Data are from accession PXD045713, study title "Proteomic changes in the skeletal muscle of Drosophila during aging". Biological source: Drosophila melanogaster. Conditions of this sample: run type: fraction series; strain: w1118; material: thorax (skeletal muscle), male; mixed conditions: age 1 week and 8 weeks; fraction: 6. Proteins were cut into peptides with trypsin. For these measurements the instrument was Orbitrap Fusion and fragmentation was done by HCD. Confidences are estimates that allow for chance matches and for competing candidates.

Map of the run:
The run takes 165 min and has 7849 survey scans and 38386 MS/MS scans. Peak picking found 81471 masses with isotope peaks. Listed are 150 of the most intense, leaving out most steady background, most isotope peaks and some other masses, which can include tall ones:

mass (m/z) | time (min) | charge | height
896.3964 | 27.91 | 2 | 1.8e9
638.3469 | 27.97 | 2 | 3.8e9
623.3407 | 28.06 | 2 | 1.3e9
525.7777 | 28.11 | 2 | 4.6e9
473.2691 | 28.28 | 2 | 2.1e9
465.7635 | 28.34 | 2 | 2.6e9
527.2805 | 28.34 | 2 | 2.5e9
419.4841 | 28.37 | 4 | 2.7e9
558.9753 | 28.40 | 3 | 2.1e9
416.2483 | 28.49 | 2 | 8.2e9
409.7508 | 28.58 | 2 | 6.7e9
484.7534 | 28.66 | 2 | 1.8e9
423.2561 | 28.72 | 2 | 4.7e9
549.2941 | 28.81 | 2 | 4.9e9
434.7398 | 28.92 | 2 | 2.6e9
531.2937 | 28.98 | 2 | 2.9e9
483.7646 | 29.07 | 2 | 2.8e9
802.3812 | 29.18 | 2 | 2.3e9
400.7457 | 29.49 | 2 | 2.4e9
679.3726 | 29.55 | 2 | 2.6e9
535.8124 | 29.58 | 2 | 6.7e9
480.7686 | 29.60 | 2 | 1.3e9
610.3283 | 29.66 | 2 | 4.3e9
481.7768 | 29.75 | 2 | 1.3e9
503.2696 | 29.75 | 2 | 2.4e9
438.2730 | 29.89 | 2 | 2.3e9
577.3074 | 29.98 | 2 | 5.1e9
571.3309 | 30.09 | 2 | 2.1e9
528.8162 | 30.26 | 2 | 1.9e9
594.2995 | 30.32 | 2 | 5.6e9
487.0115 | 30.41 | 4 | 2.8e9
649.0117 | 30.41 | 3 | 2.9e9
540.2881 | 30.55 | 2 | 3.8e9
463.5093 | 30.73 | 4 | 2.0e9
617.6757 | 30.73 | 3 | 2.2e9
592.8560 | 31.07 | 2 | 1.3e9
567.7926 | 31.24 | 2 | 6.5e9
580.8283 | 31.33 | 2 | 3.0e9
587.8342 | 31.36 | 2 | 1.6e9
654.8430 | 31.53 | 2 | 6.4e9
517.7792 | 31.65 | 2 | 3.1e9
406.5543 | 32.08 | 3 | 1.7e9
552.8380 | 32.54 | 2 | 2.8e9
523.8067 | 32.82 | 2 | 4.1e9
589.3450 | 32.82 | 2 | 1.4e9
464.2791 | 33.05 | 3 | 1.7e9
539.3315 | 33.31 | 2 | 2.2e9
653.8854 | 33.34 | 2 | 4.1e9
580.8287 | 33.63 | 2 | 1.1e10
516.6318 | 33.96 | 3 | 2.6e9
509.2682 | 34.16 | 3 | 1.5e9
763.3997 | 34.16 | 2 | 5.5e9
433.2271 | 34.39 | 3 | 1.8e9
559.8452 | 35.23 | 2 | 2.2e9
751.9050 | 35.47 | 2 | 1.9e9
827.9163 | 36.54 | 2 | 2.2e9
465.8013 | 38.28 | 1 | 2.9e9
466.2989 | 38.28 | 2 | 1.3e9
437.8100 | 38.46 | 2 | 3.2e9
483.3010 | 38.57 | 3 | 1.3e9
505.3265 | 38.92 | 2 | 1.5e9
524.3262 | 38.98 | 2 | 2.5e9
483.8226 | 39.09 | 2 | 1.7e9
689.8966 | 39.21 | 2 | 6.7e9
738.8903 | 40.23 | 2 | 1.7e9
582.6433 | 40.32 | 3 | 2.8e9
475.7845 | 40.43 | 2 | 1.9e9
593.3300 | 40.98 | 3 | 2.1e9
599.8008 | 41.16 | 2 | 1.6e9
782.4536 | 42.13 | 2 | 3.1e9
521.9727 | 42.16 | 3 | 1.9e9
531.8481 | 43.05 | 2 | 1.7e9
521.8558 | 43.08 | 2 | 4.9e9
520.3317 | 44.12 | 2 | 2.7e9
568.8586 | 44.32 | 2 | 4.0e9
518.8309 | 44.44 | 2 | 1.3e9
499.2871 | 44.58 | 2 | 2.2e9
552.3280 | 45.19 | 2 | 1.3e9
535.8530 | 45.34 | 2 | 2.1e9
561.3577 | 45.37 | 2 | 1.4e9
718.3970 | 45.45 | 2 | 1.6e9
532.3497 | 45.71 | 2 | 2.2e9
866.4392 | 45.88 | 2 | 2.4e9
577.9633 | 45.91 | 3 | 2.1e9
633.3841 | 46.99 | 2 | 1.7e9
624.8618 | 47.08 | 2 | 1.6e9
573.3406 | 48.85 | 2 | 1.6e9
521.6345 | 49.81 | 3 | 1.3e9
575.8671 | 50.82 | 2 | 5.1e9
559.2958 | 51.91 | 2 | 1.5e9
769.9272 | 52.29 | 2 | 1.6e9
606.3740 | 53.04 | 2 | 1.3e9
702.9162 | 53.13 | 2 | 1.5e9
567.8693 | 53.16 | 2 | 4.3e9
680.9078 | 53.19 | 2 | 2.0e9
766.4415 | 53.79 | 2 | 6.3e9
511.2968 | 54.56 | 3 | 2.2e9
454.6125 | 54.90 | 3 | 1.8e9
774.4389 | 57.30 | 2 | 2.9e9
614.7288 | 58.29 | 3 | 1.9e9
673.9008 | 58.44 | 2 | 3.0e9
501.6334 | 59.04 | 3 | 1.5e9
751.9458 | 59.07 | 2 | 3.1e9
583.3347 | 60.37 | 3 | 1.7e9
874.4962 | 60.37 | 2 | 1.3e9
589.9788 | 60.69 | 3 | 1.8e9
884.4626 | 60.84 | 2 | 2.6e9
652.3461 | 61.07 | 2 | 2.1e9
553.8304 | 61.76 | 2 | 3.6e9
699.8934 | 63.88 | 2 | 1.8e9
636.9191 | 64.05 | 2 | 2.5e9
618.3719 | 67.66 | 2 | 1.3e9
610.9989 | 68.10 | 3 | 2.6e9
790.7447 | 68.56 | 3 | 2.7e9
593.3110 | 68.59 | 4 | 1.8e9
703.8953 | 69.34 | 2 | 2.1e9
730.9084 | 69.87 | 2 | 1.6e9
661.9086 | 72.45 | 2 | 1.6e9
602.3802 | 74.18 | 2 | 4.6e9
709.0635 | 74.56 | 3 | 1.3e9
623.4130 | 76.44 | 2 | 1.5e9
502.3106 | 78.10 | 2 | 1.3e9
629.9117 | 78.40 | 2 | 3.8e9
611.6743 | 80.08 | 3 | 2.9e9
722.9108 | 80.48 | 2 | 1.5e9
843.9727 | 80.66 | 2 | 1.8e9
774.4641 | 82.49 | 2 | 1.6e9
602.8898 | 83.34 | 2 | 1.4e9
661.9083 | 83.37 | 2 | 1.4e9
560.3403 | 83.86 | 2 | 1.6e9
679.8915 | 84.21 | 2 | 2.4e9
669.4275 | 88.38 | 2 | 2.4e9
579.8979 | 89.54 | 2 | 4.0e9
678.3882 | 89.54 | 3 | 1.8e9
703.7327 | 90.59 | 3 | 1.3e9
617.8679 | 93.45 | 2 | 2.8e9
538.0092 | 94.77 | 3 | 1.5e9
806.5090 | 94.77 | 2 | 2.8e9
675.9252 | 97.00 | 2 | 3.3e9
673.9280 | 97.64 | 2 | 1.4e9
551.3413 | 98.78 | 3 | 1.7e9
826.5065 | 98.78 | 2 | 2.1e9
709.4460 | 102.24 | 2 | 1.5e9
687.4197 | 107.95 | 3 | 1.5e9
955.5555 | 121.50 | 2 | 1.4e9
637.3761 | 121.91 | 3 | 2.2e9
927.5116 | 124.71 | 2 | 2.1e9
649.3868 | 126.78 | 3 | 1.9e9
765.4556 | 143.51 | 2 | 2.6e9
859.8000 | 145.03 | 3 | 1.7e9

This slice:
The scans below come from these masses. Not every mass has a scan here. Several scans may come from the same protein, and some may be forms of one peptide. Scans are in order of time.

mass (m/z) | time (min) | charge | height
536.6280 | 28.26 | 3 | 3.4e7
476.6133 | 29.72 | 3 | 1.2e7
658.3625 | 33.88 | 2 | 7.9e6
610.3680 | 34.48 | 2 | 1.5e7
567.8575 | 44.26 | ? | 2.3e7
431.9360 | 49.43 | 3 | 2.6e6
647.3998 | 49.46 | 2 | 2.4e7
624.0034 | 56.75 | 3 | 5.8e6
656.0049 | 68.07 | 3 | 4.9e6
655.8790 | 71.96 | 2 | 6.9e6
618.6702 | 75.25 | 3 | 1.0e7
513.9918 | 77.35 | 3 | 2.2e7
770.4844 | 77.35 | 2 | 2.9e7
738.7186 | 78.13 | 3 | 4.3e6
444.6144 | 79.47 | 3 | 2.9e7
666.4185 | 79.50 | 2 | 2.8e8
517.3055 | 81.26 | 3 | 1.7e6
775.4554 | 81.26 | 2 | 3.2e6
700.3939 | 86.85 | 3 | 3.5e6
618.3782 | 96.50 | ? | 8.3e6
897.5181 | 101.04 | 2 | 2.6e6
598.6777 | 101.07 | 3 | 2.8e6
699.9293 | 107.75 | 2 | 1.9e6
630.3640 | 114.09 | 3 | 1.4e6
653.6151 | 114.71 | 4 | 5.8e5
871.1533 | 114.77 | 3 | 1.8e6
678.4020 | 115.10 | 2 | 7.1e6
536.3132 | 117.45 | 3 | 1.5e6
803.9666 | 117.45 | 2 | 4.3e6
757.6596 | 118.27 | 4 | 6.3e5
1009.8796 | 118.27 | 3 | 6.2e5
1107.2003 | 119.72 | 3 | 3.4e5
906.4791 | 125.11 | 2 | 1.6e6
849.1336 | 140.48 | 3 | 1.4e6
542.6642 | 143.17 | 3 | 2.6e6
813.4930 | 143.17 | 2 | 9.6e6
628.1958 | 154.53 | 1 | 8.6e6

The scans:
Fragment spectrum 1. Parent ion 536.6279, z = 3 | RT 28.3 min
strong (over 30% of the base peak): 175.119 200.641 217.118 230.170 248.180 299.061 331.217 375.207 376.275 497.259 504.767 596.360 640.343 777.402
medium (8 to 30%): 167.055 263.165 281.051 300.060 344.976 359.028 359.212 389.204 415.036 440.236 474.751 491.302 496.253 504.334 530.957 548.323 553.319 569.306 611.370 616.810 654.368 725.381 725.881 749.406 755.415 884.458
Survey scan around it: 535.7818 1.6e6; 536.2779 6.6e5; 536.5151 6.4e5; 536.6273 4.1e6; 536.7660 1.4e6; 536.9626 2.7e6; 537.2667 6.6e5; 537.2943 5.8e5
Rank 1: (+229.16)-TPPAQETTLHQR (0.99)
From: Uncharacterized protein, isoform G (CG31554, A0A0B4KGL2)
Fragment ions:
| m/z | ion |
|---|---|
| 175.119 | y1 |
| 230.170 | cleaved tag |
| 331.217 | b1 |
| 440.236 | y3 |
| 530.957 | precursor-NH3 3+ |
| 553.319 | y4 |
| 596.360 | b4 |
| 654.368 | y5 |
| 755.415 | y6 |
| 884.458 | y7 |

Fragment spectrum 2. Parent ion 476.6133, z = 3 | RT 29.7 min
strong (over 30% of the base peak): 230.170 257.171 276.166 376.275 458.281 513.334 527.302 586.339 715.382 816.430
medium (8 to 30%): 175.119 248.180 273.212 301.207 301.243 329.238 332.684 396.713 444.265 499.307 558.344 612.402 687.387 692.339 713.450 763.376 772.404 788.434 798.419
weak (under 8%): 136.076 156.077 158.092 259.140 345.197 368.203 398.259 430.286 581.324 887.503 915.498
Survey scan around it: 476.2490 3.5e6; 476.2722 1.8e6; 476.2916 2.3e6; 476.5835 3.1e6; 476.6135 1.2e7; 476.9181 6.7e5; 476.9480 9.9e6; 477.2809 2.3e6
Rank 1: (+229.16)-VEQETVHK(+229.16) (0.99)
From: Cullin homolog 1 (Cul1, Q24311)
Fragment ions:
| m/z | ion |
|---|---|
| 230.170 | cleaved tag |
| 257.171 | y2 2+ |
| 301.243 | a1 |
| 329.238 | b1 |
| 376.275 | y1 |
| 430.286 | a2 |
| 458.281 | b2 |
| 513.334 | y2 |
| 558.344 | a3 |
| 586.339 | b3 |
| 612.402 | y3 |
| 687.387 | a4 |
| 713.450 | y4 |
| 715.382 | b4 |
| 788.434 | a5 |
| 798.419 | b5-H2O |
| 816.430 | b5 |
| 887.503 | a6 |
| 915.498 | b6 |

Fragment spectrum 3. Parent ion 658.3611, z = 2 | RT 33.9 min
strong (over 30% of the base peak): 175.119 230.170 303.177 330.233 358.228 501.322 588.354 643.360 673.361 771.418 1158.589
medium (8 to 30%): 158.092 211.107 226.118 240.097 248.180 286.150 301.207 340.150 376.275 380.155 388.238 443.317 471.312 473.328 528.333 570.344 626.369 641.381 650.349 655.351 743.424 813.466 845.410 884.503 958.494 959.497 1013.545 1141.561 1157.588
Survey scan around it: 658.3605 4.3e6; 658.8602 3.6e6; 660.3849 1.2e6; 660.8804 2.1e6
Rank 1: (+229.16)-QIGDQLEQR (0.99)
From: Exocyst complex component 6 (Sec15, Q9VDE6)
Fragment ions:
| m/z | ion |
|---|---|
| 158.092 | y1-NH3 |
| 175.119 | y1 |
| 230.170 | cleaved tag |
| 286.150 | y2-NH3 |
| 303.177 | y2 |
| 330.233 | a1 |
| 358.228 | b1 |
| 443.317 | a2 |
| 471.312 | b2 |
| 528.333 | b3 |
| 643.360 | b4 |
| 655.351 | y5-H2O |
| 673.361 | y5 |
| 743.424 | a5 |
| 771.418 | b5 |
| 845.410 | y7 |
| 884.503 | b6 |
| 958.494 | y8 |
| 959.497 | y8 isotope |
| 1013.545 | b7 |

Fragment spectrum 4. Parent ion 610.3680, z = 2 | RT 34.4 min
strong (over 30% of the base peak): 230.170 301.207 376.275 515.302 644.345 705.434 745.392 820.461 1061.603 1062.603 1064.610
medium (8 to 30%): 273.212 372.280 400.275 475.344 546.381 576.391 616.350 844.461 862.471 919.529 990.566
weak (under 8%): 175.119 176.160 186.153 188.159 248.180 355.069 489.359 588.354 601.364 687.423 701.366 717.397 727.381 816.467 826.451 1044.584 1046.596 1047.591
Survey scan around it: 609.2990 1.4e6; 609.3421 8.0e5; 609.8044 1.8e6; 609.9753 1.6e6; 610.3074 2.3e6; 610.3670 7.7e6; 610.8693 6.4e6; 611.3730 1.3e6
Rank 1: (+229.16)-AVDETVK(+229.16) (0.99)
From: Protein unc-13 homolog 4B (stac, Q9VBY8)
Fragment ions:
| m/z | ion |
|---|---|
| 230.170 | cleaved tag |
| 273.212 | a1 |
| 301.207 | b1 |
| 372.280 | a2 |
| 376.275 | y1 |
| 400.275 | b2 |
| 475.344 | y2 |
| 515.302 | b3 |
| 576.391 | y3 |
| 601.364 | precursor-H2O 2+ |
| 616.350 | a4 |
| 644.345 | b4 |
| 687.423 | y4-H2O |
| 705.434 | y4 |
| 717.397 | a5 |
| 727.381 | b5-H2O |
| 745.392 | b5 |
| 816.467 | a6 |
| 820.461 | y5 |
| 826.451 | b6-H2O |
| 844.461 | b6 |
| 919.529 | y6 |

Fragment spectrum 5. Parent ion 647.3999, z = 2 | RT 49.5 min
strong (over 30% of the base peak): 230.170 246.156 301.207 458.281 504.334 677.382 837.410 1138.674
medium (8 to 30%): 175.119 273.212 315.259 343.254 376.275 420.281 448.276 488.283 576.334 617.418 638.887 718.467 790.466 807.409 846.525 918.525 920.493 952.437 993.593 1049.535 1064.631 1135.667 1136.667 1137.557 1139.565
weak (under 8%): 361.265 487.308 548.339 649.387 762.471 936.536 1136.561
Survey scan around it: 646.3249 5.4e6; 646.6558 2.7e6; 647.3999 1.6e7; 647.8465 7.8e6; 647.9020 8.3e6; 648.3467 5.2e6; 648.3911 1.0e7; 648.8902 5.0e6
Rank 1: (+229.16)-AFQTIQK(+229.16) (0.99)
From: Protein clueless (clu, A1ZAB5)
Fragment ions:
| m/z | ion |
|---|---|
| 230.170 | cleaved tag |
| 273.212 | a1 |
| 301.207 | b1 |
| 376.275 | y1 |
| 420.281 | a2 |
| 448.276 | b2 |
| 487.308 | y2-NH3 |
| 504.334 | y2 |
| 548.339 | a3 |
| 576.334 | b3 |
| 617.418 | y3 |
| 638.887 | precursor-NH3 2+ |
| 649.387 | a4 |
| 677.382 | b4 |
| 718.467 | y4 |
| 762.471 | a5 |
| 790.466 | b5 |
| 846.525 | y5 |
| 918.525 | b6 |
| 993.593 | y6 |
Apparently also in the isolation window: (+229.16)-LDGYELEAR (2+), giving y1 175.119, y2 246.156, b2 458.281, y4 488.283, b5 807.409, y7 837.410, b6 920.493, y8 952.437, b7 1049.535

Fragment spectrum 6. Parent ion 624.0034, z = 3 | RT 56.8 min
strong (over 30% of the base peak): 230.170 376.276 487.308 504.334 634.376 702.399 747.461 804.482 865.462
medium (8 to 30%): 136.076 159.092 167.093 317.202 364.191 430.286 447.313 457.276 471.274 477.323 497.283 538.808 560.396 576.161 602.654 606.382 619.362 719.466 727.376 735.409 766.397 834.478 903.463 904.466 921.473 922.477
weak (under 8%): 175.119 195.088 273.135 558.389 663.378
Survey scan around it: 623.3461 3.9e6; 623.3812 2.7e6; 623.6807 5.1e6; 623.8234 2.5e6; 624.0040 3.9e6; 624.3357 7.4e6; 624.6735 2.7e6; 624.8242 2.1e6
Rank 1: (+229.16)-SIGFIGHYM(+15.99)DQK(+229.16) (0.99)
From: ATP-citrate synthase (Q6AWP8)
Fragment ions:
| m/z | ion |
|---|---|
| 136.076 | Y immonium |
| 167.093 | int GH-CO |
| 195.088 | int GH |
| 230.170 | cleaved tag |
| 317.202 | b1 |
| 376.276 | y1 |
| 430.286 | b2 |
| 471.274 | b7 2+ |
| 487.308 | b3 |
| 504.334 | y2 |
| 606.382 | a4 |
| 619.362 | y3 |
| 634.376 | b4 |
| 702.399 | y4-CH4SO |
| 719.466 | a5 |
| 747.461 | b5 |
| 766.397 | y4 |
| 804.482 | b6 |
| 865.462 | y5-CH4SO |

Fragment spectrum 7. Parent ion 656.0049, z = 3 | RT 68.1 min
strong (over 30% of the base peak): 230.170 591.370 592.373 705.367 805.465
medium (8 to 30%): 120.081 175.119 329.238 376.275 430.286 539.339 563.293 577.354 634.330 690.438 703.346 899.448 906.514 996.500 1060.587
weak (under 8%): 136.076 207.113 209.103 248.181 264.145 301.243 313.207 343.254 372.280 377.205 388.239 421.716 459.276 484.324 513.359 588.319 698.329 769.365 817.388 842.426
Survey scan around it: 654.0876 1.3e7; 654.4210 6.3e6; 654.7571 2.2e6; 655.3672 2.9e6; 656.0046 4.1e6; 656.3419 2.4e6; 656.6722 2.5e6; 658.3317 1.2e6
Rank 1: (+229.16)-VTFLDTPGHAAFSAM(+15.99)R (0.99)
From: RE37995p (mIF2, Q8MS23)
Fragment ions:
| m/z | ion |
|---|---|
| 120.081 | F immonium |
| 175.119 | y1 |
| 230.170 | cleaved tag |
| 301.243 | a1 |
| 329.238 | b1 |
| 430.286 | b2 |
| 563.293 | y5-CH4SO |
| 577.354 | b3 |
| 634.330 | y6-CH4SO |
| 690.438 | b4 |
| 698.329 | y6 |
| 705.367 | y7-CH4SO |
| 769.365 | y7 |
| 805.465 | b5 |
| 842.426 | y8-CH4SO |
| 899.448 | y9-CH4SO |
| 906.514 | b6 |
| 996.500 | y10-CH4SO |
| 1060.587 | b8 |

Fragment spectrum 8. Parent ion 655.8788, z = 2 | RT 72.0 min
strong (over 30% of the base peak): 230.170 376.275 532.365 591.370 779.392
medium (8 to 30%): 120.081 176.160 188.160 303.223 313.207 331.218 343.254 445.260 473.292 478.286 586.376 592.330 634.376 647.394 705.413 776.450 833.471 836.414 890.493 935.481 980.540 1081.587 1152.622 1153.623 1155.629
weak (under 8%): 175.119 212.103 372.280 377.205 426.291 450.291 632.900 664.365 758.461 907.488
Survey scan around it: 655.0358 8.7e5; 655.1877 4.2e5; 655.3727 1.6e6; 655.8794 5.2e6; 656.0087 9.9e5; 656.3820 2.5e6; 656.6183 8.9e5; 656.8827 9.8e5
Rank 1: (+229.16)-TFWDGVK(+229.16) (0.99)
From: Protein unc-13 homolog 4B (stac, Q9VBY8)
Fragment ions:
| m/z | ion |
|---|---|
| 120.081 | F immonium |
| 230.170 | cleaved tag |
| 303.223 | a1 |
| 331.218 | b1 |
| 376.275 | y1 |
| 450.291 | a2 |
| 478.286 | b2 |
| 532.365 | y3 |
| 647.394 | y4 |
| 664.365 | b3 |
| 779.392 | b4 |
| 833.471 | y5 |
| 836.414 | b5 |
| 907.488 | a6 |
| 935.481 | b6 |
| 980.540 | y6 |

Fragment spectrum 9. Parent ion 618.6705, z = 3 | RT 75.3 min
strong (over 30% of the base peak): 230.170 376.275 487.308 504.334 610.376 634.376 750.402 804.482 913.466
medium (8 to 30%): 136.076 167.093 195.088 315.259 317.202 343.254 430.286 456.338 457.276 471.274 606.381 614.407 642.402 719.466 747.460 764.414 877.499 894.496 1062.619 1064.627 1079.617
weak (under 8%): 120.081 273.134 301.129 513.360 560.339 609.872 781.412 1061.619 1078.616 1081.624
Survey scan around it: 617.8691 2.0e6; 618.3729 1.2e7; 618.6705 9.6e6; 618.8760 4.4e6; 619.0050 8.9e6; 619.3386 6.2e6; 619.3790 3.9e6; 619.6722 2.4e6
Against scan 6, the neutral mass is about 16.00 Da lighter. The peaks in common include that scan's b2, b3, b4, b5, b6, b7 2+, y1 and y2. Shifted by that mass: that scan's y4 to 750.402.
Rank 1: (+229.16)-SIGFIGHYMDQK(+229.16) (0.99)
From: ATP-citrate synthase (Q6AWP8)
Fragment ions:
| m/z | ion |
|---|---|
| 120.081 | F immonium |
| 136.076 | Y immonium |
| 167.093 | int GH-CO |
| 195.088 | int GH |
| 230.170 | cleaved tag |
| 273.134 | int HY-CO |
| 301.129 | int HY |
| 317.202 | b1 |
| 376.275 | y1 |
| 430.286 | b2 |
| 471.274 | b7 2+ |
| 487.308 | b3 |
| 504.334 | y2 |
| 606.381 | a4 |
| 634.376 | b4 |
| 719.466 | a5 |
| 747.460 | b5 |
| 750.402 | y4 |
| 804.482 | b6 |
| 913.466 | y5 |

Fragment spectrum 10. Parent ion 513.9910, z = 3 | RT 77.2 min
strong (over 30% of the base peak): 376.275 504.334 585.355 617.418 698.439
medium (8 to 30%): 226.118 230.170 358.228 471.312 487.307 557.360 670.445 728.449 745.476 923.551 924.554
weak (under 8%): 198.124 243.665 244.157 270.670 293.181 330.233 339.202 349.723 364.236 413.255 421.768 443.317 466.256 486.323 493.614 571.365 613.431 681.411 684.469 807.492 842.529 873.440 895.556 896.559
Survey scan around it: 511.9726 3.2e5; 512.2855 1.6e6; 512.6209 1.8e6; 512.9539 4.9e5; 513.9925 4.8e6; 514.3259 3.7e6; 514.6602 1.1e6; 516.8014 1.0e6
Rank 1: (+229.16)-QLNLPQIQK(+229.16) (0.99)
From: RH72336p (Vps2, Q9VBI3)
Fragment ions:
| m/z | ion |
|---|---|
| 198.124 | int PQ-CO |
| 226.118 | int PQ |
| 230.170 | cleaved tag |
| 244.157 | y2-NH3 2+ |
| 330.233 | a1 |
| 339.202 | int LPQ |
| 358.228 | b1 |
| 376.275 | y1 |
| 413.255 | y5-NH3 2+ |
| 421.768 | y5 2+ |
| 443.317 | a2 |
| 471.312 | b2 |
| 486.323 | y2-H2O |
| 487.307 | y2-NH3 |
| 504.334 | y2 |
| 557.360 | a3 |
| 585.355 | b3 |
| 617.418 | y3 |
| 670.445 | a4 |
| 681.411 | b4-NH3 |
| 698.439 | b4 |
| 728.449 | y4-NH3 |
| 745.476 | y4 |
| 842.529 | y5 |
| 895.556 | a6 |
| 923.551 | b6 |

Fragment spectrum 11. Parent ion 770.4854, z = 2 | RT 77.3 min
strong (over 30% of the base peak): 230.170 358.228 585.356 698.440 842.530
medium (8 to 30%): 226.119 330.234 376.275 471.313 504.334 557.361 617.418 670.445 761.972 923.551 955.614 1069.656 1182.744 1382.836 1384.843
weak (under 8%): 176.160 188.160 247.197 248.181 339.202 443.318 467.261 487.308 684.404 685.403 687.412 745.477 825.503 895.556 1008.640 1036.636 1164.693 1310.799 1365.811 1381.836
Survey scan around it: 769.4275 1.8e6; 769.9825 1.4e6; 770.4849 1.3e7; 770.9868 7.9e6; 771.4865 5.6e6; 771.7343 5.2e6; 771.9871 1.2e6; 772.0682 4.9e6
The same neutral mass as scan 10, in a different charge state and at about the same time. Shared peaks include scan 10's b3, b4, b6, y1, y2, y3, y4 and y5.
Rank 1: (+229.16)-QLNLPQIQK(+229.16) (0.99)
From: RH72336p (Vps2, Q9VBI3)
Fragment ions:
| m/z | ion |
|---|---|
| 226.119 | int PQ |
| 230.170 | cleaved tag |
| 330.234 | a1 |
| 339.202 | int LPQ |
| 358.228 | b1 |
| 376.275 | y1 |
| 443.318 | a2 |
| 467.261 | int PQIQ |
| 471.313 | b2 |
| 487.308 | y2-NH3 |
| 504.334 | y2 |
| 557.361 | a3 |
| 585.356 | b3 |
| 617.418 | y3 |
| 670.445 | a4 |
| 698.440 | b4 |
| 745.477 | y4 |
| 761.972 | precursor-NH3 2+ |
| 825.503 | y5-NH3 |
| 842.530 | y5 |
| 895.556 | a6 |
| 923.551 | b6 |
| 955.614 | y6 |
| 1008.640 | a7 |
| 1036.636 | b7 |
| 1069.656 | y7 |
| 1164.693 | b8 |
| 1182.744 | y8 |

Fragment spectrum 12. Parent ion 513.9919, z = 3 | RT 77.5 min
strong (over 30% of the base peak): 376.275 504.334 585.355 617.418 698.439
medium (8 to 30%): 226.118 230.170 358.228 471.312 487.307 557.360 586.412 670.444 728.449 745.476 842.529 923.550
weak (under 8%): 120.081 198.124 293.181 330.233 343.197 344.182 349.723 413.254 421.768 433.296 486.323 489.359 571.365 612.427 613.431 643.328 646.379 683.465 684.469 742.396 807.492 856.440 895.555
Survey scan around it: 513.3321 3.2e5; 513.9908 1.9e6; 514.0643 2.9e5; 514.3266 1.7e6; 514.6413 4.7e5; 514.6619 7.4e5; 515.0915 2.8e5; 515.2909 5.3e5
The same neutral mass as scan 11, at another charge and at about the same time. Recurring here: scan 11's b3, b4, b6, y1, y2, y3, y4 and y5.
Rank 1: (+229.16)-QLNLPQIQK(+229.16) (0.99)
From: RH72336p (Vps2, Q9VBI3)
Fragment ions:
| m/z | ion |
|---|---|
| 198.124 | int PQ-CO |
| 226.118 | int PQ |
| 230.170 | cleaved tag |
| 330.233 | a1 |
| 358.228 | b1 |
| 376.275 | y1 |
| 413.254 | y5-NH3 2+ |
| 421.768 | y5 2+ |
| 471.312 | b2 |
| 486.323 | y2-H2O |
| 487.307 | y2-NH3 |
| 504.334 | y2 |
| 557.360 | a3 |
| 585.355 | b3 |
| 617.418 | y3 |
| 670.444 | a4 |
| 698.439 | b4 |
| 728.449 | y4-NH3 |
| 745.476 | y4 |
| 842.529 | y5 |
| 895.555 | a6 |
| 923.550 | b6 |

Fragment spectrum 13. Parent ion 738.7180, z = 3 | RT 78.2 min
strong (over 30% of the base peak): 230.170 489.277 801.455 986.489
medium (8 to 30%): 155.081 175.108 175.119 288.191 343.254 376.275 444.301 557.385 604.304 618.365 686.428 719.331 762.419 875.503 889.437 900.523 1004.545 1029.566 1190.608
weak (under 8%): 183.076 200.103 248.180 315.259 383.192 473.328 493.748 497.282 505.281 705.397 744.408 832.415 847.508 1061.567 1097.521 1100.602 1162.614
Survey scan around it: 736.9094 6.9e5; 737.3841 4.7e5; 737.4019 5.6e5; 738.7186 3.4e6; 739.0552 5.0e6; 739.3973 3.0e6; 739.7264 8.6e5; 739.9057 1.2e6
Rank 1: (+229.16)-ITLEDVEAQPGIDDGTGVR (0.99)
From: CG9080 protein (CG9080, A4V9Y7)
Fragment ions:
| m/z | ion |
|---|---|
| 155.081 | int PG |
| 175.119 | y1 |
| 200.103 | int AQ |
| 230.170 | cleaved tag |
| 315.259 | a1 |
| 343.254 | b1 |
| 383.192 | int PGID |
| 444.301 | b2 |
| 489.277 | y5 |
| 493.748 | y10 2+ |
| 557.385 | b3 |
| 604.304 | y6 |
| 686.428 | b4 |
| 719.331 | y7 |
| 801.455 | b5 |
| 832.415 | y8 |
| 889.437 | y9 |
| 900.523 | b6 |
| 986.489 | y10 |
| 1029.566 | b7 |
| 1097.521 | y11-NH3 |
| 1100.602 | b8 |

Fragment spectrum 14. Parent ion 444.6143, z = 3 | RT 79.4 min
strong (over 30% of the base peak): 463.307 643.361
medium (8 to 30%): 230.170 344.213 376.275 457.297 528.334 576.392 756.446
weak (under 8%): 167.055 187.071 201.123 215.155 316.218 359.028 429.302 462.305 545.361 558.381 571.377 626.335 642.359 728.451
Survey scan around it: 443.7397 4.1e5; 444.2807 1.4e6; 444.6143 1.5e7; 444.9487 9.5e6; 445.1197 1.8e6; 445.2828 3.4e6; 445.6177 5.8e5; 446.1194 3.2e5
Rank 1: (+229.16)-NIADIISK(+229.16) (0.99)
From: V-type proton ATPase subunit C (Vha44, Q9V7N5)
Fragment ions:
| m/z | ion |
|---|---|
| 187.071 | int AD |
| 201.123 | int IS |
| 230.170 | cleaved tag |
| 316.218 | a1 |
| 344.213 | b1 |
| 376.275 | y1 |
| 429.302 | a2 |
| 457.297 | b2 |
| 463.307 | y2 |
| 528.334 | b3 |
| 558.381 | y3-H2O |
| 576.392 | y3 |
| 626.335 | b4-NH3 |
| 643.361 | b4 |
| 728.451 | a5 |
| 756.446 | b5 |

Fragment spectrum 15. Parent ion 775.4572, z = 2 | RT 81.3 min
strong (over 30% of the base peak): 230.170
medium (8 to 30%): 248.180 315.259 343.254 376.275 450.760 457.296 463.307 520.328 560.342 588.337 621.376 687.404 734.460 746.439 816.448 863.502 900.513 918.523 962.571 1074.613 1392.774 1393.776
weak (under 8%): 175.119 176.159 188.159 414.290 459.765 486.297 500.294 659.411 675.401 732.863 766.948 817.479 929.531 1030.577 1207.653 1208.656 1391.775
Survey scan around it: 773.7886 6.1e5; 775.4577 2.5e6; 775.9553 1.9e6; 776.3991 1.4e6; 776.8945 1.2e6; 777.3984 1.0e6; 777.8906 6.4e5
Rank 1: (+229.16)-LNMVELTGSK(+229.16) (0.99)
From: Xylulose kinase (Dmel\CG3534, Q9VEQ0)
Fragment ions:
| m/z | ion |
|---|---|
| 230.170 | cleaved tag |
| 315.259 | a1 |
| 343.254 | b1 |
| 376.275 | y1 |
| 457.296 | b2 |
| 463.307 | y2 |
| 520.328 | y3 |
| 560.342 | a3 |
| 588.337 | b3 |
| 621.376 | y4 |
| 659.411 | a4 |
| 687.404 | b4 |
| 734.460 | y5 |
| 816.448 | b5 |
| 863.502 | y6 |
| 929.531 | b6 |
| 962.571 | y7 |
| 1030.577 | b7 |
| 1207.653 | y9 |
| 1208.656 | y9 isotope |

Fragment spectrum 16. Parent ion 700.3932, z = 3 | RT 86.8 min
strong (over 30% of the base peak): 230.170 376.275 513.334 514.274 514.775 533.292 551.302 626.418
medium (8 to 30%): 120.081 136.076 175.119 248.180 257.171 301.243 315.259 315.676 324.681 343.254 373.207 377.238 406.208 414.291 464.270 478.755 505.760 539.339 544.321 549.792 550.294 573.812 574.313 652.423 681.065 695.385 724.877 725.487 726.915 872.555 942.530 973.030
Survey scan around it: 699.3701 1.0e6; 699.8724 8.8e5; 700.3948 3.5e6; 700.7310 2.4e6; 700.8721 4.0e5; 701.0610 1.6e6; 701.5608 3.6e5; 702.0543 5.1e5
Rank 1: (+229.16)-FSSPPPNAAEFVIHK(+229.16) (0.99)
From: 2-oxoglutarate dehydrogenase, mitochondrial (Ogdh1, A8JNU6)
Fragment ions:
| m/z | ion |
|---|---|
| 120.081 | F immonium |
| 230.170 | cleaved tag |
| 257.171 | y2 2+ |
| 376.275 | y1 |
| 377.238 | b1 |
| 406.208 | int PPPN |
| 464.270 | b2 |
| 513.334 | y2 |
| 533.292 | b3-H2O |
| 551.302 | b3 |
| 626.418 | y3 |
| 725.487 | y4 |
| 872.555 | y5 |

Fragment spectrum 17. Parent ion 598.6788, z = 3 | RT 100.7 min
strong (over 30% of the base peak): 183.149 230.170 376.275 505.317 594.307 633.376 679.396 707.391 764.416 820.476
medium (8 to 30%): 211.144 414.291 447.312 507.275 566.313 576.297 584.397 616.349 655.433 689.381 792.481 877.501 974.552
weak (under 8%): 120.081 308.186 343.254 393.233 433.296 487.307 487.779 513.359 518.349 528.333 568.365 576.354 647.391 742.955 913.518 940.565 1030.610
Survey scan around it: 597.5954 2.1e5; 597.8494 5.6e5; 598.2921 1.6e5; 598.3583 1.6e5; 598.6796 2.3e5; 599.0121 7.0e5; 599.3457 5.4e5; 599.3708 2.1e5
Rank 1: (+229.16)-YNSLIPIMQEK(+229.16) (0.99)
From: Transferrin 2 (Tsf2, Q9VTZ5)
Fragment ions:
| m/z | ion |
|---|---|
| 183.149 | int IP-CO |
| 211.144 | int IP |
| 230.170 | cleaved tag |
| 308.186 | y3-H2O 2+ |
| 376.275 | y1 |
| 393.233 | b1 |
| 487.307 | y2-H2O |
| 487.779 | y6 2+ |
| 505.317 | y2 |
| 507.275 | b2 |
| 566.313 | a3 |
| 576.297 | b3-H2O |
| 594.307 | b3 |
| 616.349 | y3-NH3 |
| 633.376 | y3 |
| 679.396 | a4 |
| 689.381 | b4-H2O |
| 707.391 | b4 |
| 764.416 | y4 |
| 792.481 | a5 |
| 820.476 | b5 |
| 877.501 | y5 |
| 974.552 | y6 |
| 1030.610 | b7 |

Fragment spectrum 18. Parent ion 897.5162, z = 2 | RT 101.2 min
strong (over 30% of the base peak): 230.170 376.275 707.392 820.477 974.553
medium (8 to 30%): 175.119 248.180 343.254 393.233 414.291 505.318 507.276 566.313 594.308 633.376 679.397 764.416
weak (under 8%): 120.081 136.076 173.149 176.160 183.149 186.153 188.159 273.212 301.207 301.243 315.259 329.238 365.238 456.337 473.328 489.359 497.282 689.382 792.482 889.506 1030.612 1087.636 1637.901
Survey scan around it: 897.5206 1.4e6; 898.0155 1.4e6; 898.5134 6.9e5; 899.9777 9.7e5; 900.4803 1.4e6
The same neutral mass as scan 17, in a different charge state and at about the same time. Shared peaks include scan 17's b4, b5, b7, y1, y2, y3, y4 and y6.
Rank 1: (+229.16)-YNSLIPIMQEK(+229.16) (0.99)
From: Transferrin 2 (Tsf2, Q9VTZ5)
Fragment ions:
| m/z | ion |
|---|---|
| 136.076 | Y immonium |
| 230.170 | cleaved tag |
| 365.238 | a1 |
| 376.275 | y1 |
| 393.233 | b1 |
| 505.318 | y2 |
| 507.276 | b2 |
| 566.313 | a3 |
| 594.308 | b3 |
| 633.376 | y3 |
| 679.397 | a4 |
| 689.382 | b4-H2O |
| 707.392 | b4 |
| 764.416 | y4 |
| 792.482 | a5 |
| 820.477 | b5 |
| 974.553 | y6 |
| 1030.612 | b7 |
| 1087.636 | y7 |

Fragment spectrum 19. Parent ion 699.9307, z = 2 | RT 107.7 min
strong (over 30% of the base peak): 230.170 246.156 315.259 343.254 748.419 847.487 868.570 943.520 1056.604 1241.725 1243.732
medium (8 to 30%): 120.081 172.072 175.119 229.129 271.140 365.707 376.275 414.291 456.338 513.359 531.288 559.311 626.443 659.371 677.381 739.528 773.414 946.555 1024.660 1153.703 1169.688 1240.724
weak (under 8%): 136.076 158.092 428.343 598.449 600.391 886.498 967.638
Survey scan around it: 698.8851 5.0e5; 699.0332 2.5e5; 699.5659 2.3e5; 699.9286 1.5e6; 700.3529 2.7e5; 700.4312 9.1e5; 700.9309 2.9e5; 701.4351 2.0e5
Rank 1: (+229.16)-LIGILEVGEAR (0.99)
From: Protein disabled (Dab, P98081)
Fragment ions:
| m/z | ion |
|---|---|
| 158.092 | y1-NH3 |
| 175.119 | y1 |
| 229.129 | y2-NH3 |
| 230.170 | cleaved tag |
| 246.156 | y2 |
| 315.259 | a1 |
| 343.254 | b1 |
| 428.343 | a2 |
| 456.338 | b2 |
| 513.359 | b3 |
| 531.288 | y5 |
| 598.449 | a4 |
| 626.443 | b4 |
| 739.528 | b5 |
| 773.414 | y7 |
| 868.570 | b6 |
| 886.498 | y8 |
| 943.520 | y9 |
| 967.638 | b7 |
| 1024.660 | b8 |
| 1056.604 | y10 |
| 1153.703 | b9 |

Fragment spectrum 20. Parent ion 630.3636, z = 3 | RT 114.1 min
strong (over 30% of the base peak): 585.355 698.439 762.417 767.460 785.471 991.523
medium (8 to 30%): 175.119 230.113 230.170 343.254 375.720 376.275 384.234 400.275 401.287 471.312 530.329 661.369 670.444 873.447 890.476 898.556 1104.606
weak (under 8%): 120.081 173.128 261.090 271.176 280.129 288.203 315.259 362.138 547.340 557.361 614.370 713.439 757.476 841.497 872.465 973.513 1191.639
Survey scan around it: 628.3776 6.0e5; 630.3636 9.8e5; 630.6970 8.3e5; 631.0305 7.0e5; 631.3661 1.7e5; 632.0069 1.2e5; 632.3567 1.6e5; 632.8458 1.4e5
Rank 1: (+229.16)-LGANLSLTQTMEIIR (0.99)
From: RE51958p (CG6045, Q86NS1)
Fragment ions:
| m/z | ion |
|---|---|
| 175.119 | y1 |
| 230.113 | int TQ |
| 230.170 | cleaved tag |
| 261.090 | int ME |
| 271.176 | y2-NH3 |
| 288.203 | y2 |
| 315.259 | a1 |
| 343.254 | b1 |
| 362.138 | int TME |
| 400.275 | b2 |
| 401.287 | y3 |
| 471.312 | b3 |
| 530.329 | y4 |
| 557.361 | a4 |
| 585.355 | b4 |
| 661.369 | y5 |
| 670.444 | a5 |
| 698.439 | b5 |
| 757.476 | a6 |
| 762.417 | y6 |
| 767.460 | b6-H2O |
| 785.471 | b6 |
| 872.465 | y7-H2O |
| 873.447 | y7-NH3 |
| 890.476 | y7 |
| 898.556 | b7 |
| 973.513 | y8-H2O |
| 991.523 | y8 |
| 1104.606 | y9 |
| 1191.639 | y10 |

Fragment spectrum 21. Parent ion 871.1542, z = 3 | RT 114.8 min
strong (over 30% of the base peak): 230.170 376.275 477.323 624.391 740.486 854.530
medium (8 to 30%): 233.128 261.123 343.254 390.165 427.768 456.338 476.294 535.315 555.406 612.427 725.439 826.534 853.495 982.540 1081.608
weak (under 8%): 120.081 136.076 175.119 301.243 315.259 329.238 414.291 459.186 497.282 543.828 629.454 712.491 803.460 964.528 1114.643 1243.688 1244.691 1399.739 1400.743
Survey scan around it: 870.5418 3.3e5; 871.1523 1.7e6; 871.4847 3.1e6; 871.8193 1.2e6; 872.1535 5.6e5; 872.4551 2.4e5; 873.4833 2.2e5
Rank 1: (+229.16)-LLVGQNPYESSLVEQTFTK(+229.16) (0.99)
From: RE51958p (CG6045, Q86NS1)
Fragment ions:
| m/z | ion |
|---|---|
| 120.081 | F immonium |
| 136.076 | Y immonium |
| 230.170 | cleaved tag |
| 233.128 | int PY-CO |
| 261.123 | int PY |
| 315.259 | a1 |
| 343.254 | b1 |
| 376.275 | y1 |
| 390.165 | int PYE |
| 456.338 | b2 |
| 477.323 | y2 |
| 555.406 | b3 |
| 612.427 | b4 |
| 624.391 | y3 |
| 712.491 | a5 |
| 725.439 | y4 |
| 740.486 | b5 |
| 826.534 | a6 |
| 853.495 | y5 |
| 854.530 | b6 |
| 964.528 | y6-H2O |
| 982.540 | y6 |
| 1081.608 | y7 |
| 1114.643 | b8 |
| 1243.688 | b9 |
| 1244.691 | b9 isotope |
| 1399.739 | b11-H2O |
| 1400.743 | b11-H2O isotope |

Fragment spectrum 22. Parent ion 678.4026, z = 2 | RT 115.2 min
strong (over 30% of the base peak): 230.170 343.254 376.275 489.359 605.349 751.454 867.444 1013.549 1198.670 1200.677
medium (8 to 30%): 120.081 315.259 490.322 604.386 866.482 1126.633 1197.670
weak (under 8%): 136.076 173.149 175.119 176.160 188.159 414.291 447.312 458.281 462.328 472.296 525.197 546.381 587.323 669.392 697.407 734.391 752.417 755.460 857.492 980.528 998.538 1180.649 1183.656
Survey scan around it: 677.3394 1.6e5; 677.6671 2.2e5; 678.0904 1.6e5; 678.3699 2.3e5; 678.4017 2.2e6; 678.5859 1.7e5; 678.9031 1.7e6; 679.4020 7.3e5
Rank 1: (+229.16)-IFDFDLK(+229.16) (0.99)
From: 2',5'-phosphodiesterase 12 (CG31759-RC, B5RJE2)
Fragment ions:
| m/z | ion |
|---|---|
| 120.081 | F immonium |
| 230.170 | cleaved tag |
| 315.259 | a1 |
| 343.254 | b1 |
| 376.275 | y1 |
| 462.328 | a2 |
| 489.359 | y2 |
| 490.322 | b2 |
| 525.197 | int FDFD |
| 604.386 | y3 |
| 605.349 | b3 |
| 669.392 | precursor-H2O 2+ |
| 751.454 | y4 |
| 752.417 | b4 |
| 866.482 | y5 |
| 867.444 | b5 |
| 980.528 | b6 |
| 1013.549 | y6 |

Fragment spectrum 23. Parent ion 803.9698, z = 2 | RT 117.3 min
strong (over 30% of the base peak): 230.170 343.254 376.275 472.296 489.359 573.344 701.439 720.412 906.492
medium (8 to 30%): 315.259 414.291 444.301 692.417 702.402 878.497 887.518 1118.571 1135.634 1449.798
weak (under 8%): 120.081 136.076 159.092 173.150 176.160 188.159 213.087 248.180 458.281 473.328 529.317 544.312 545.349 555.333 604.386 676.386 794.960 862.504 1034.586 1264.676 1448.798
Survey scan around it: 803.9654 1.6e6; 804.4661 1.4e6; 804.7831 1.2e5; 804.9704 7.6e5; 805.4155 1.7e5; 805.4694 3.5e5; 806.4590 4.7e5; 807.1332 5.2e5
Rank 1: (+229.16)-LETFWPDLK(+229.16) (0.90)
From: RE50319p (RNaseX25, Q5U199)
Fragment ions:
| m/z | ion |
|---|---|
| 120.081 | F immonium |
| 159.092 | W immonium |
| 213.087 | int PD |
| 230.170 | cleaved tag |
| 315.259 | a1 |
| 343.254 | b1 |
| 376.275 | y1 |
| 444.301 | a2 |
| 472.296 | b2 |
| 489.359 | y2 |
| 545.349 | a3 |
| 555.333 | b3-H2O |
| 573.344 | b3 |
| 604.386 | y3 |
| 692.417 | a4 |
| 701.439 | y4 |
| 702.402 | b4-H2O |
| 720.412 | b4 |
| 794.960 | precursor-H2O 2+ |
| 878.497 | a5 |
| 887.518 | y5 |
| 906.492 | b5 |
| 1034.586 | y6 |
| 1118.571 | b7 |
| 1135.634 | y7 |
| 1264.676 | y8 |

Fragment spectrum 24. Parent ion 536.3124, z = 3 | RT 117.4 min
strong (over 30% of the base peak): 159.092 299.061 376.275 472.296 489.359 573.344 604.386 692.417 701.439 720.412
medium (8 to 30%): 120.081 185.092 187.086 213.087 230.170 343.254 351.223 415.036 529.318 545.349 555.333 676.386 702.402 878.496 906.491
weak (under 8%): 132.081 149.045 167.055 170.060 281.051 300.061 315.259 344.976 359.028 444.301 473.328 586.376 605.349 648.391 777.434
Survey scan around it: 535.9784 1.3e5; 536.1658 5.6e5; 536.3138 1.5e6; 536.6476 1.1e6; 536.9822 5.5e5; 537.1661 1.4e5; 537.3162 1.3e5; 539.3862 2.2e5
Same neutral mass as scan 23, at another charge and at about the same time. Recurring here: that scan's b2, b3, b4, b5, y1, y2, y3 and y4.
Rank 1: (+229.16)-LETFWPDLK(+229.16) (0.99)
From: RE50319p (RNaseX25, Q5U199)
Fragment ions:
| m/z | ion |
|---|---|
| 120.081 | F immonium |
| 159.092 | W immonium |
| 185.092 | int PD-CO |
| 213.087 | int PD |
| 230.170 | cleaved tag |
| 315.259 | a1 |
| 343.254 | b1 |
| 351.223 | y4 2+ |
| 376.275 | y1 |
| 444.301 | a2 |
| 472.296 | b2 |
| 489.359 | y2 |
| 545.349 | a3 |
| 555.333 | b3-H2O |
| 573.344 | b3 |
| 586.376 | y3-H2O |
| 604.386 | y3 |
| 692.417 | a4 |
| 701.439 | y4 |
| 702.402 | b4-H2O |
| 720.412 | b4 |
| 878.496 | a5 |
| 906.491 | b5 |

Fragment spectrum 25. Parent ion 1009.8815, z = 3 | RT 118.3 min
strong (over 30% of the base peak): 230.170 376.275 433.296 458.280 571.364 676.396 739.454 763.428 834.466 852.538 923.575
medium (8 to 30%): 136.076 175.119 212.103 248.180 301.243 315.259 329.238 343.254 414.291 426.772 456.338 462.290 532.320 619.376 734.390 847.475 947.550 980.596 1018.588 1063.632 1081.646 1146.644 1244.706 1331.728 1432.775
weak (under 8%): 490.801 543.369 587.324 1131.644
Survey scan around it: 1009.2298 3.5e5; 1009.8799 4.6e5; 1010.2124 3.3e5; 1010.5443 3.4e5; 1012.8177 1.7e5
Rank 1: (+229.16)-VELPAIAGTYSTYTGQQAIASGWGK(+229.16) (0.99)
From: GH01508p (Jon65Aiii, Q9VRS7)
Fragment ions:
| m/z | ion |
|---|---|
| 136.076 | Y immonium |
| 230.170 | cleaved tag |
| 301.243 | a1 |
| 329.238 | b1 |
| 376.275 | y1 |
| 433.296 | y2 |
| 458.280 | b2 |
| 543.369 | a3 |
| 571.364 | b3 |
| 619.376 | y3 |
| 676.396 | y4 |
| 739.454 | b5 |
| 763.428 | y5 |
| 834.466 | y6 |
| 852.538 | b6 |
| 923.575 | b7 |
| 947.550 | y7 |
| 980.596 | b8 |
| 1018.588 | y8 |
| 1063.632 | b9-H2O |
| 1081.646 | b9 |
| 1146.644 | y9 |
| 1244.706 | b10 |
| 1331.728 | b11 |
| 1432.775 | b12 |

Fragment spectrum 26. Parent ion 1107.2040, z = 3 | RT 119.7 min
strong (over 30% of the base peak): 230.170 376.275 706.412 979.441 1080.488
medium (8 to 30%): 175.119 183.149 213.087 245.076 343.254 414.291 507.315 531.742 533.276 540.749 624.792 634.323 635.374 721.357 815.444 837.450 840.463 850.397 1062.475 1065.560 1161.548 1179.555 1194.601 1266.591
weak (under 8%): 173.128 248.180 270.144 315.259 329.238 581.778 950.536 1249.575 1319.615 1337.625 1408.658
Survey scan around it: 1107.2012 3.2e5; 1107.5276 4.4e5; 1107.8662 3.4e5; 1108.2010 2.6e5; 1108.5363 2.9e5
Rank 1: (+229.16)-SSETSEETVSAATADETSLEDLMAQMK(+229.16) (0.90)
From: Ubiquitin-like modifier-activating enzyme 5 (Uba5, Q9VYY3)
Fragment ions:
| m/z | ion |
|---|---|
| 230.170 | cleaved tag |
| 245.076 | int DE |
| 376.275 | y1 |
| 507.315 | y2 |
| 533.276 | b3 |
| 634.323 | b4 |
| 635.374 | y3 |
| 706.412 | y4 |
| 721.357 | b5 |
| 837.450 | y5 |
| 850.397 | b6 |
| 950.536 | y6 |
| 979.441 | b7 |
| 1062.475 | b8-H2O |
| 1065.560 | y7 |
| 1080.488 | b8 |
| 1161.548 | b9-H2O |
| 1179.555 | b9 |
| 1194.601 | y8 |
| 1266.591 | b10 |
| 1319.615 | b11-H2O |
| 1337.625 | b11 |
| 1408.658 | b12 |

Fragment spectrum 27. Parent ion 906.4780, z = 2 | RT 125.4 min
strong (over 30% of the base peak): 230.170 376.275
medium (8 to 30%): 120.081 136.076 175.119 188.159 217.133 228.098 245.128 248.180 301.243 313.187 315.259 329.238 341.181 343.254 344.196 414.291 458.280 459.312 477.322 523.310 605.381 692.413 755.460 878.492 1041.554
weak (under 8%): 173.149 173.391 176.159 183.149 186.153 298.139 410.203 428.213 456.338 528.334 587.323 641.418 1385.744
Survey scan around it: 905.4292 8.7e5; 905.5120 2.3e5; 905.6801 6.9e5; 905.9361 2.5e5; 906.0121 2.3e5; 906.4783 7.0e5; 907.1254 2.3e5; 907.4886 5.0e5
Rank 1: (+42.01)-ANLSPFVYWSQTK(+229.16) (0.99)
From: Very-long-chain (3R)-3-hydroxyacyl-CoA dehydratase (Hacd2, Q8SYI0)
Fragment ions:
| m/z | ion |
|---|---|
| 120.081 | F immonium |
| 136.076 | Y immonium |
| 217.133 | int PF-CO |
| 228.098 | b2 |
| 230.170 | cleaved tag |
| 245.128 | int PF |
| 313.187 | a3 |
| 341.181 | b3 |
| 344.196 | int PFV |
| 376.275 | y1 |
| 410.203 | b4-H2O |
| 428.213 | b4 |
| 459.312 | y2-H2O |
| 477.322 | y2 |
| 605.381 | y3 |
| 692.413 | y4 |
| 878.492 | y5 |
| 1041.554 | y6 |

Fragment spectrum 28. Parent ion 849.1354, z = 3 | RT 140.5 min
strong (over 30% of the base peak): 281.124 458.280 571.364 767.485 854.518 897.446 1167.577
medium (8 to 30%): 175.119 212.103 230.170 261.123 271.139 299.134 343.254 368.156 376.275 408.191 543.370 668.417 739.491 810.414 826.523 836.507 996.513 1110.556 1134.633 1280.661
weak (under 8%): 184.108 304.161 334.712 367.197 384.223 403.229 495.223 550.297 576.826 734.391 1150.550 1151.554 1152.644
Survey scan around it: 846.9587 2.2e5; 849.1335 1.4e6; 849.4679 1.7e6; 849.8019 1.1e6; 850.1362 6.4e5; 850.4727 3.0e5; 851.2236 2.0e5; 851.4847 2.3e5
Rank 1: (+229.16)-LDIPVSPNSILGNVSPYFVER (0.99)
From: Xylulose kinase (Dmel\CG3534, Q9VEQ0)
Fragment ions:
| m/z | ion |
|---|---|
| 175.119 | y1 |
| 184.108 | int PN-CO |
| 212.103 | int PN |
| 230.170 | cleaved tag |
| 261.123 | int PY |
| 271.139 | int GNV |
| 281.124 | int SPN-H2O |
| 299.134 | int SPN |
| 304.161 | y2 |
| 343.254 | b1 |
| 384.223 | int LGNV |
| 403.229 | y3 |
| 408.191 | int PYF |
| 458.280 | b2 |
| 495.223 | int SPYF |
| 543.370 | a3 |
| 550.297 | y4 |
| 571.364 | b3 |
| 668.417 | b4 |
| 739.491 | a5 |
| 767.485 | b5 |
| 810.414 | y6 |
| 826.523 | a6 |
| 836.507 | b6-H2O |
| 854.518 | b6 |
| 897.446 | y7 |
| 996.513 | y8 |
| 1110.556 | y9 |
| 1134.633 | b9-H2O |
| 1150.550 | y10-NH3 |
| 1151.554 | y10-NH3 isotope |
| 1152.644 | b9 |
| 1167.577 | y10 |
| 1280.661 | y11 |

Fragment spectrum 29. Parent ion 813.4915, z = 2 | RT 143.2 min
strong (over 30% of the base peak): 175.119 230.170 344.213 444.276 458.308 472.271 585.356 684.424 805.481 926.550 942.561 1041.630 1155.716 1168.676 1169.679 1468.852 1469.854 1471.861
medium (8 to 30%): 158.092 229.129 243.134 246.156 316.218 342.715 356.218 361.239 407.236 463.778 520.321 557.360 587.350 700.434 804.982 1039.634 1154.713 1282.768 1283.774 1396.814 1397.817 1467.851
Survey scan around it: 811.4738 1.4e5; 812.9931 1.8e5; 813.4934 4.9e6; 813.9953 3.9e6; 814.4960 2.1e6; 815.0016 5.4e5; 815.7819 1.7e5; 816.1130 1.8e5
Rank 1: (+229.16)-NQIVELIEIVAR (0.99)
From: Protein unc-13 homolog 4B (stac, Q9VBY8)
Fragment ions:
| m/z | ion |
|---|---|
| 158.092 | y1-NH3 |
| 175.119 | y1 |
| 229.129 | y2-NH3 |
| 230.170 | cleaved tag |
| 243.134 | int EL |
| 246.156 | y2 |
| 316.218 | a1 |
| 344.213 | b1 |
| 356.218 | int ELI |
| 444.276 | a2 |
| 458.308 | y4 |
| 472.271 | b2 |
| 557.360 | a3 |
| 585.356 | b3 |
| 587.350 | y5 |
| 684.424 | b4 |
| 700.434 | y6 |
| 804.982 | precursor-NH3 2+ |
| 805.481 | precursor-NH3 2+ isotope |
| 926.550 | b6 |
| 942.561 | y8 |
| 1039.634 | b7 |
| 1041.630 | y9 |
| 1154.713 | y10 |
| 1155.716 | y10 isotope |
| 1168.676 | b8 |
| 1169.679 | b8 isotope |
| 1282.768 | y11 |
| 1283.774 | y11 isotope |

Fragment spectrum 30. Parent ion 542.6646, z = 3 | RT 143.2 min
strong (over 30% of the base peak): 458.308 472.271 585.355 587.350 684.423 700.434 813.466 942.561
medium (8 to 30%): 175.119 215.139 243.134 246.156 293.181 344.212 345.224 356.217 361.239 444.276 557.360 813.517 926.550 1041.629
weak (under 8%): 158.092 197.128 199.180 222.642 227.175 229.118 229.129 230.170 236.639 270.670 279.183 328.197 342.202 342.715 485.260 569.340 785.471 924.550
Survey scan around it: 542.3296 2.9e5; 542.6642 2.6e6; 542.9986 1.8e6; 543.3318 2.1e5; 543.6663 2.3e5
The same neutral mass as scan 29, in a different charge state and at about the same time. Shared peaks include that scan's b6, y1, y2, y4, y5, y6, y8 and y9.
Rank 1: (+229.16)-NQIVELIEIVAR (0.99)
From: Protein unc-13 homolog 4B (stac, Q9VBY8)
Fragment ions:
| m/z | ion |
|---|---|
| 158.092 | y1-NH3 |
| 175.119 | y1 |
| 199.180 | int LI-CO |
| 215.139 | int EL-CO |
| 227.175 | int LI |
| 229.118 | int VE |
| 229.129 | y2-NH3 |
| 230.170 | cleaved tag |
| 243.134 | int EL |
| 246.156 | y2 |
| 328.197 | y3-NH3 |
| 342.202 | int IVE |
| 344.212 | b1 |
| 345.224 | y3 |
| 356.217 | int ELI |
| 444.276 | a2 |
| 458.308 | y4 |
| 472.271 | b2 |
| 485.260 | int ELIE |
| 557.360 | a3 |
| 569.340 | y5-H2O |
| 585.355 | b3 |
| 587.350 | y5 |
| 684.423 | b4 |
| 700.434 | y6 |
| 785.471 | a5 |
| 813.466 | b5 |
| 813.517 | y7 |
| 924.550 | y8-H2O |
| 926.550 | b6 |
| 942.561 | y8 |
| 1041.629 | y9 |

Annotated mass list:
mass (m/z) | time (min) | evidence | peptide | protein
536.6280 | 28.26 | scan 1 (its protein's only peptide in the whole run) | (+229.16)-TPPAQETTLHQR | Uncharacterized protein, isoform G (A0A0B4KGL2) (rests on one peptide)
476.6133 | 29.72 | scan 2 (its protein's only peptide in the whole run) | (+229.16)-VEQETVHK(+229.16) | Cul1 (rests on one peptide)
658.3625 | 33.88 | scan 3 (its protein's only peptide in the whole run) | (+229.16)-QIGDQLEQR | Sec15 (rests on one peptide)
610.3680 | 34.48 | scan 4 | (+229.16)-AVDETVK(+229.16) | stac
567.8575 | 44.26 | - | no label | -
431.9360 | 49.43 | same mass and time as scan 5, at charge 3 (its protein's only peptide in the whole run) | (+229.16)-AFQTIQK(+229.16) | clu (rests on one peptide)
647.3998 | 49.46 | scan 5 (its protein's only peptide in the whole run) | (+229.16)-AFQTIQK(+229.16) | clu (rests on one peptide)
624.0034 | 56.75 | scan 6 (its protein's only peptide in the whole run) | (+229.16)-SIGFIGHYM(+15.99)DQK(+229.16) | ATP-citrate synthase (Q6AWP8) (rests on one peptide)
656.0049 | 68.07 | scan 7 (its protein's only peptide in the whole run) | (+229.16)-VTFLDTPGHAAFSAM(+15.99)R | mIF2 (rests on one peptide)
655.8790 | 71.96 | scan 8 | (+229.16)-TFWDGVK(+229.16) | stac
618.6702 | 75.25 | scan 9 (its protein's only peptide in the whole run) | (+229.16)-SIGFIGHYMDQK(+229.16) | ATP-citrate synthase (Q6AWP8) (rests on one peptide)
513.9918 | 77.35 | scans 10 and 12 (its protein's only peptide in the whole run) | (+229.16)-QLNLPQIQK(+229.16) | Vps2 (rests on one peptide)
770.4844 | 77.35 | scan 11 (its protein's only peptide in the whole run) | (+229.16)-QLNLPQIQK(+229.16) | Vps2 (rests on one peptide)
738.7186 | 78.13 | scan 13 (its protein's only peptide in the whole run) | (+229.16)-ITLEDVEAQPGIDDGTGVR | CG9080 protein (A4V9Y7) (rests on one peptide)
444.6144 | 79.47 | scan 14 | (+229.16)-NIADIISK(+229.16) | Vha44
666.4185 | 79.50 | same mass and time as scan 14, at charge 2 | (+229.16)-NIADIISK(+229.16) | Vha44
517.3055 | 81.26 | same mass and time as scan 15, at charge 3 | (+229.16)-LNMVELTGSK(+229.16) | Xylulose kinase (Q9VEQ0)
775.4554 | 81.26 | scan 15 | (+229.16)-LNMVELTGSK(+229.16) | Xylulose kinase (Q9VEQ0)
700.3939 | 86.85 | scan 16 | (+229.16)-FSSPPPNAAEFVIHK(+229.16) | Ogdh1
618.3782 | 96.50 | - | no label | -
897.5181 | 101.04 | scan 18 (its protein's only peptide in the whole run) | (+229.16)-YNSLIPIMQEK(+229.16) | Tsf2 (rests on one peptide)
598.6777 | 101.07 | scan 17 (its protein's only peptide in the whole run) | (+229.16)-YNSLIPIMQEK(+229.16) | Tsf2 (rests on one peptide)
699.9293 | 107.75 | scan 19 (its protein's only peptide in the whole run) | (+229.16)-LIGILEVGEAR | Dab (rests on one peptide)
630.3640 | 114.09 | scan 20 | (+229.16)-LGANLSLTQTMEIIR | RE51958p (Q86NS1)
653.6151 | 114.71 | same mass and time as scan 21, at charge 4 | (+229.16)-LLVGQNPYESSLVEQTFTK(+229.16) | RE51958p (Q86NS1)
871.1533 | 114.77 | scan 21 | (+229.16)-LLVGQNPYESSLVEQTFTK(+229.16) | RE51958p (Q86NS1)
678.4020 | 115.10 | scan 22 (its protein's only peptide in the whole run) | (+229.16)-IFDFDLK(+229.16) | 2',5'-phosphodiesterase 12 (B5RJE2) (rests on one peptide)
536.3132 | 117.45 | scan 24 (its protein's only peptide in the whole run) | (+229.16)-LETFWPDLK(+229.16) | RNaseX25 (rests on one peptide)
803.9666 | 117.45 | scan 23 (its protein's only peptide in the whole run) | (+229.16)-LETFWPDLK(+229.16) | RNaseX25 (rests on one peptide)
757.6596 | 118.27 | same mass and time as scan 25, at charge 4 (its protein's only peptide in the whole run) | (+229.16)-VELPAIAGTYSTYTGQQAIASGWGK(+229.16) | Jon65Aiii (rests on one peptide)
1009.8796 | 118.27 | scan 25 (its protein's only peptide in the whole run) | (+229.16)-VELPAIAGTYSTYTGQQAIASGWGK(+229.16) | Jon65Aiii (rests on one peptide)
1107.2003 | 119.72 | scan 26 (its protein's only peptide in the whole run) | (+229.16)-SSETSEETVSAATADETSLEDLMAQMK(+229.16) | Uba5 (rests on one peptide)
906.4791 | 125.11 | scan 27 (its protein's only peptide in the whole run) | (+42.01)-ANLSPFVYWSQTK(+229.16) | Hacd2 (rests on one peptide)
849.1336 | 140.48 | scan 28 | (+229.16)-LDIPVSPNSILGNVSPYFVER | Xylulose kinase (Q9VEQ0)
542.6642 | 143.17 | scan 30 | (+229.16)-NQIVELIEIVAR | stac
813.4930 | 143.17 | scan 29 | (+229.16)-NQIVELIEIVAR | stac
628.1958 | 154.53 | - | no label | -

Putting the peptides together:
- Scans 4, 8, 29 and 30: 3 peptides of Protein unc-13 homolog 4B (stac, Q9VBY8). These scans cover residues 441-447, 697-703 and 837-848 of its 1153 residues.
- Scans 15 and 28: 2 peptides of Xylulose kinase (Dmel\CG3534, Q9VEQ0). These scans cover residues 159-168 and 247-267 of its 552 residues.
- Scans 20 and 21: 2 peptides of RE51958p (CG6045, Q86NS1). These scans cover residues 268-282 and 437-455 of its 1254 residues.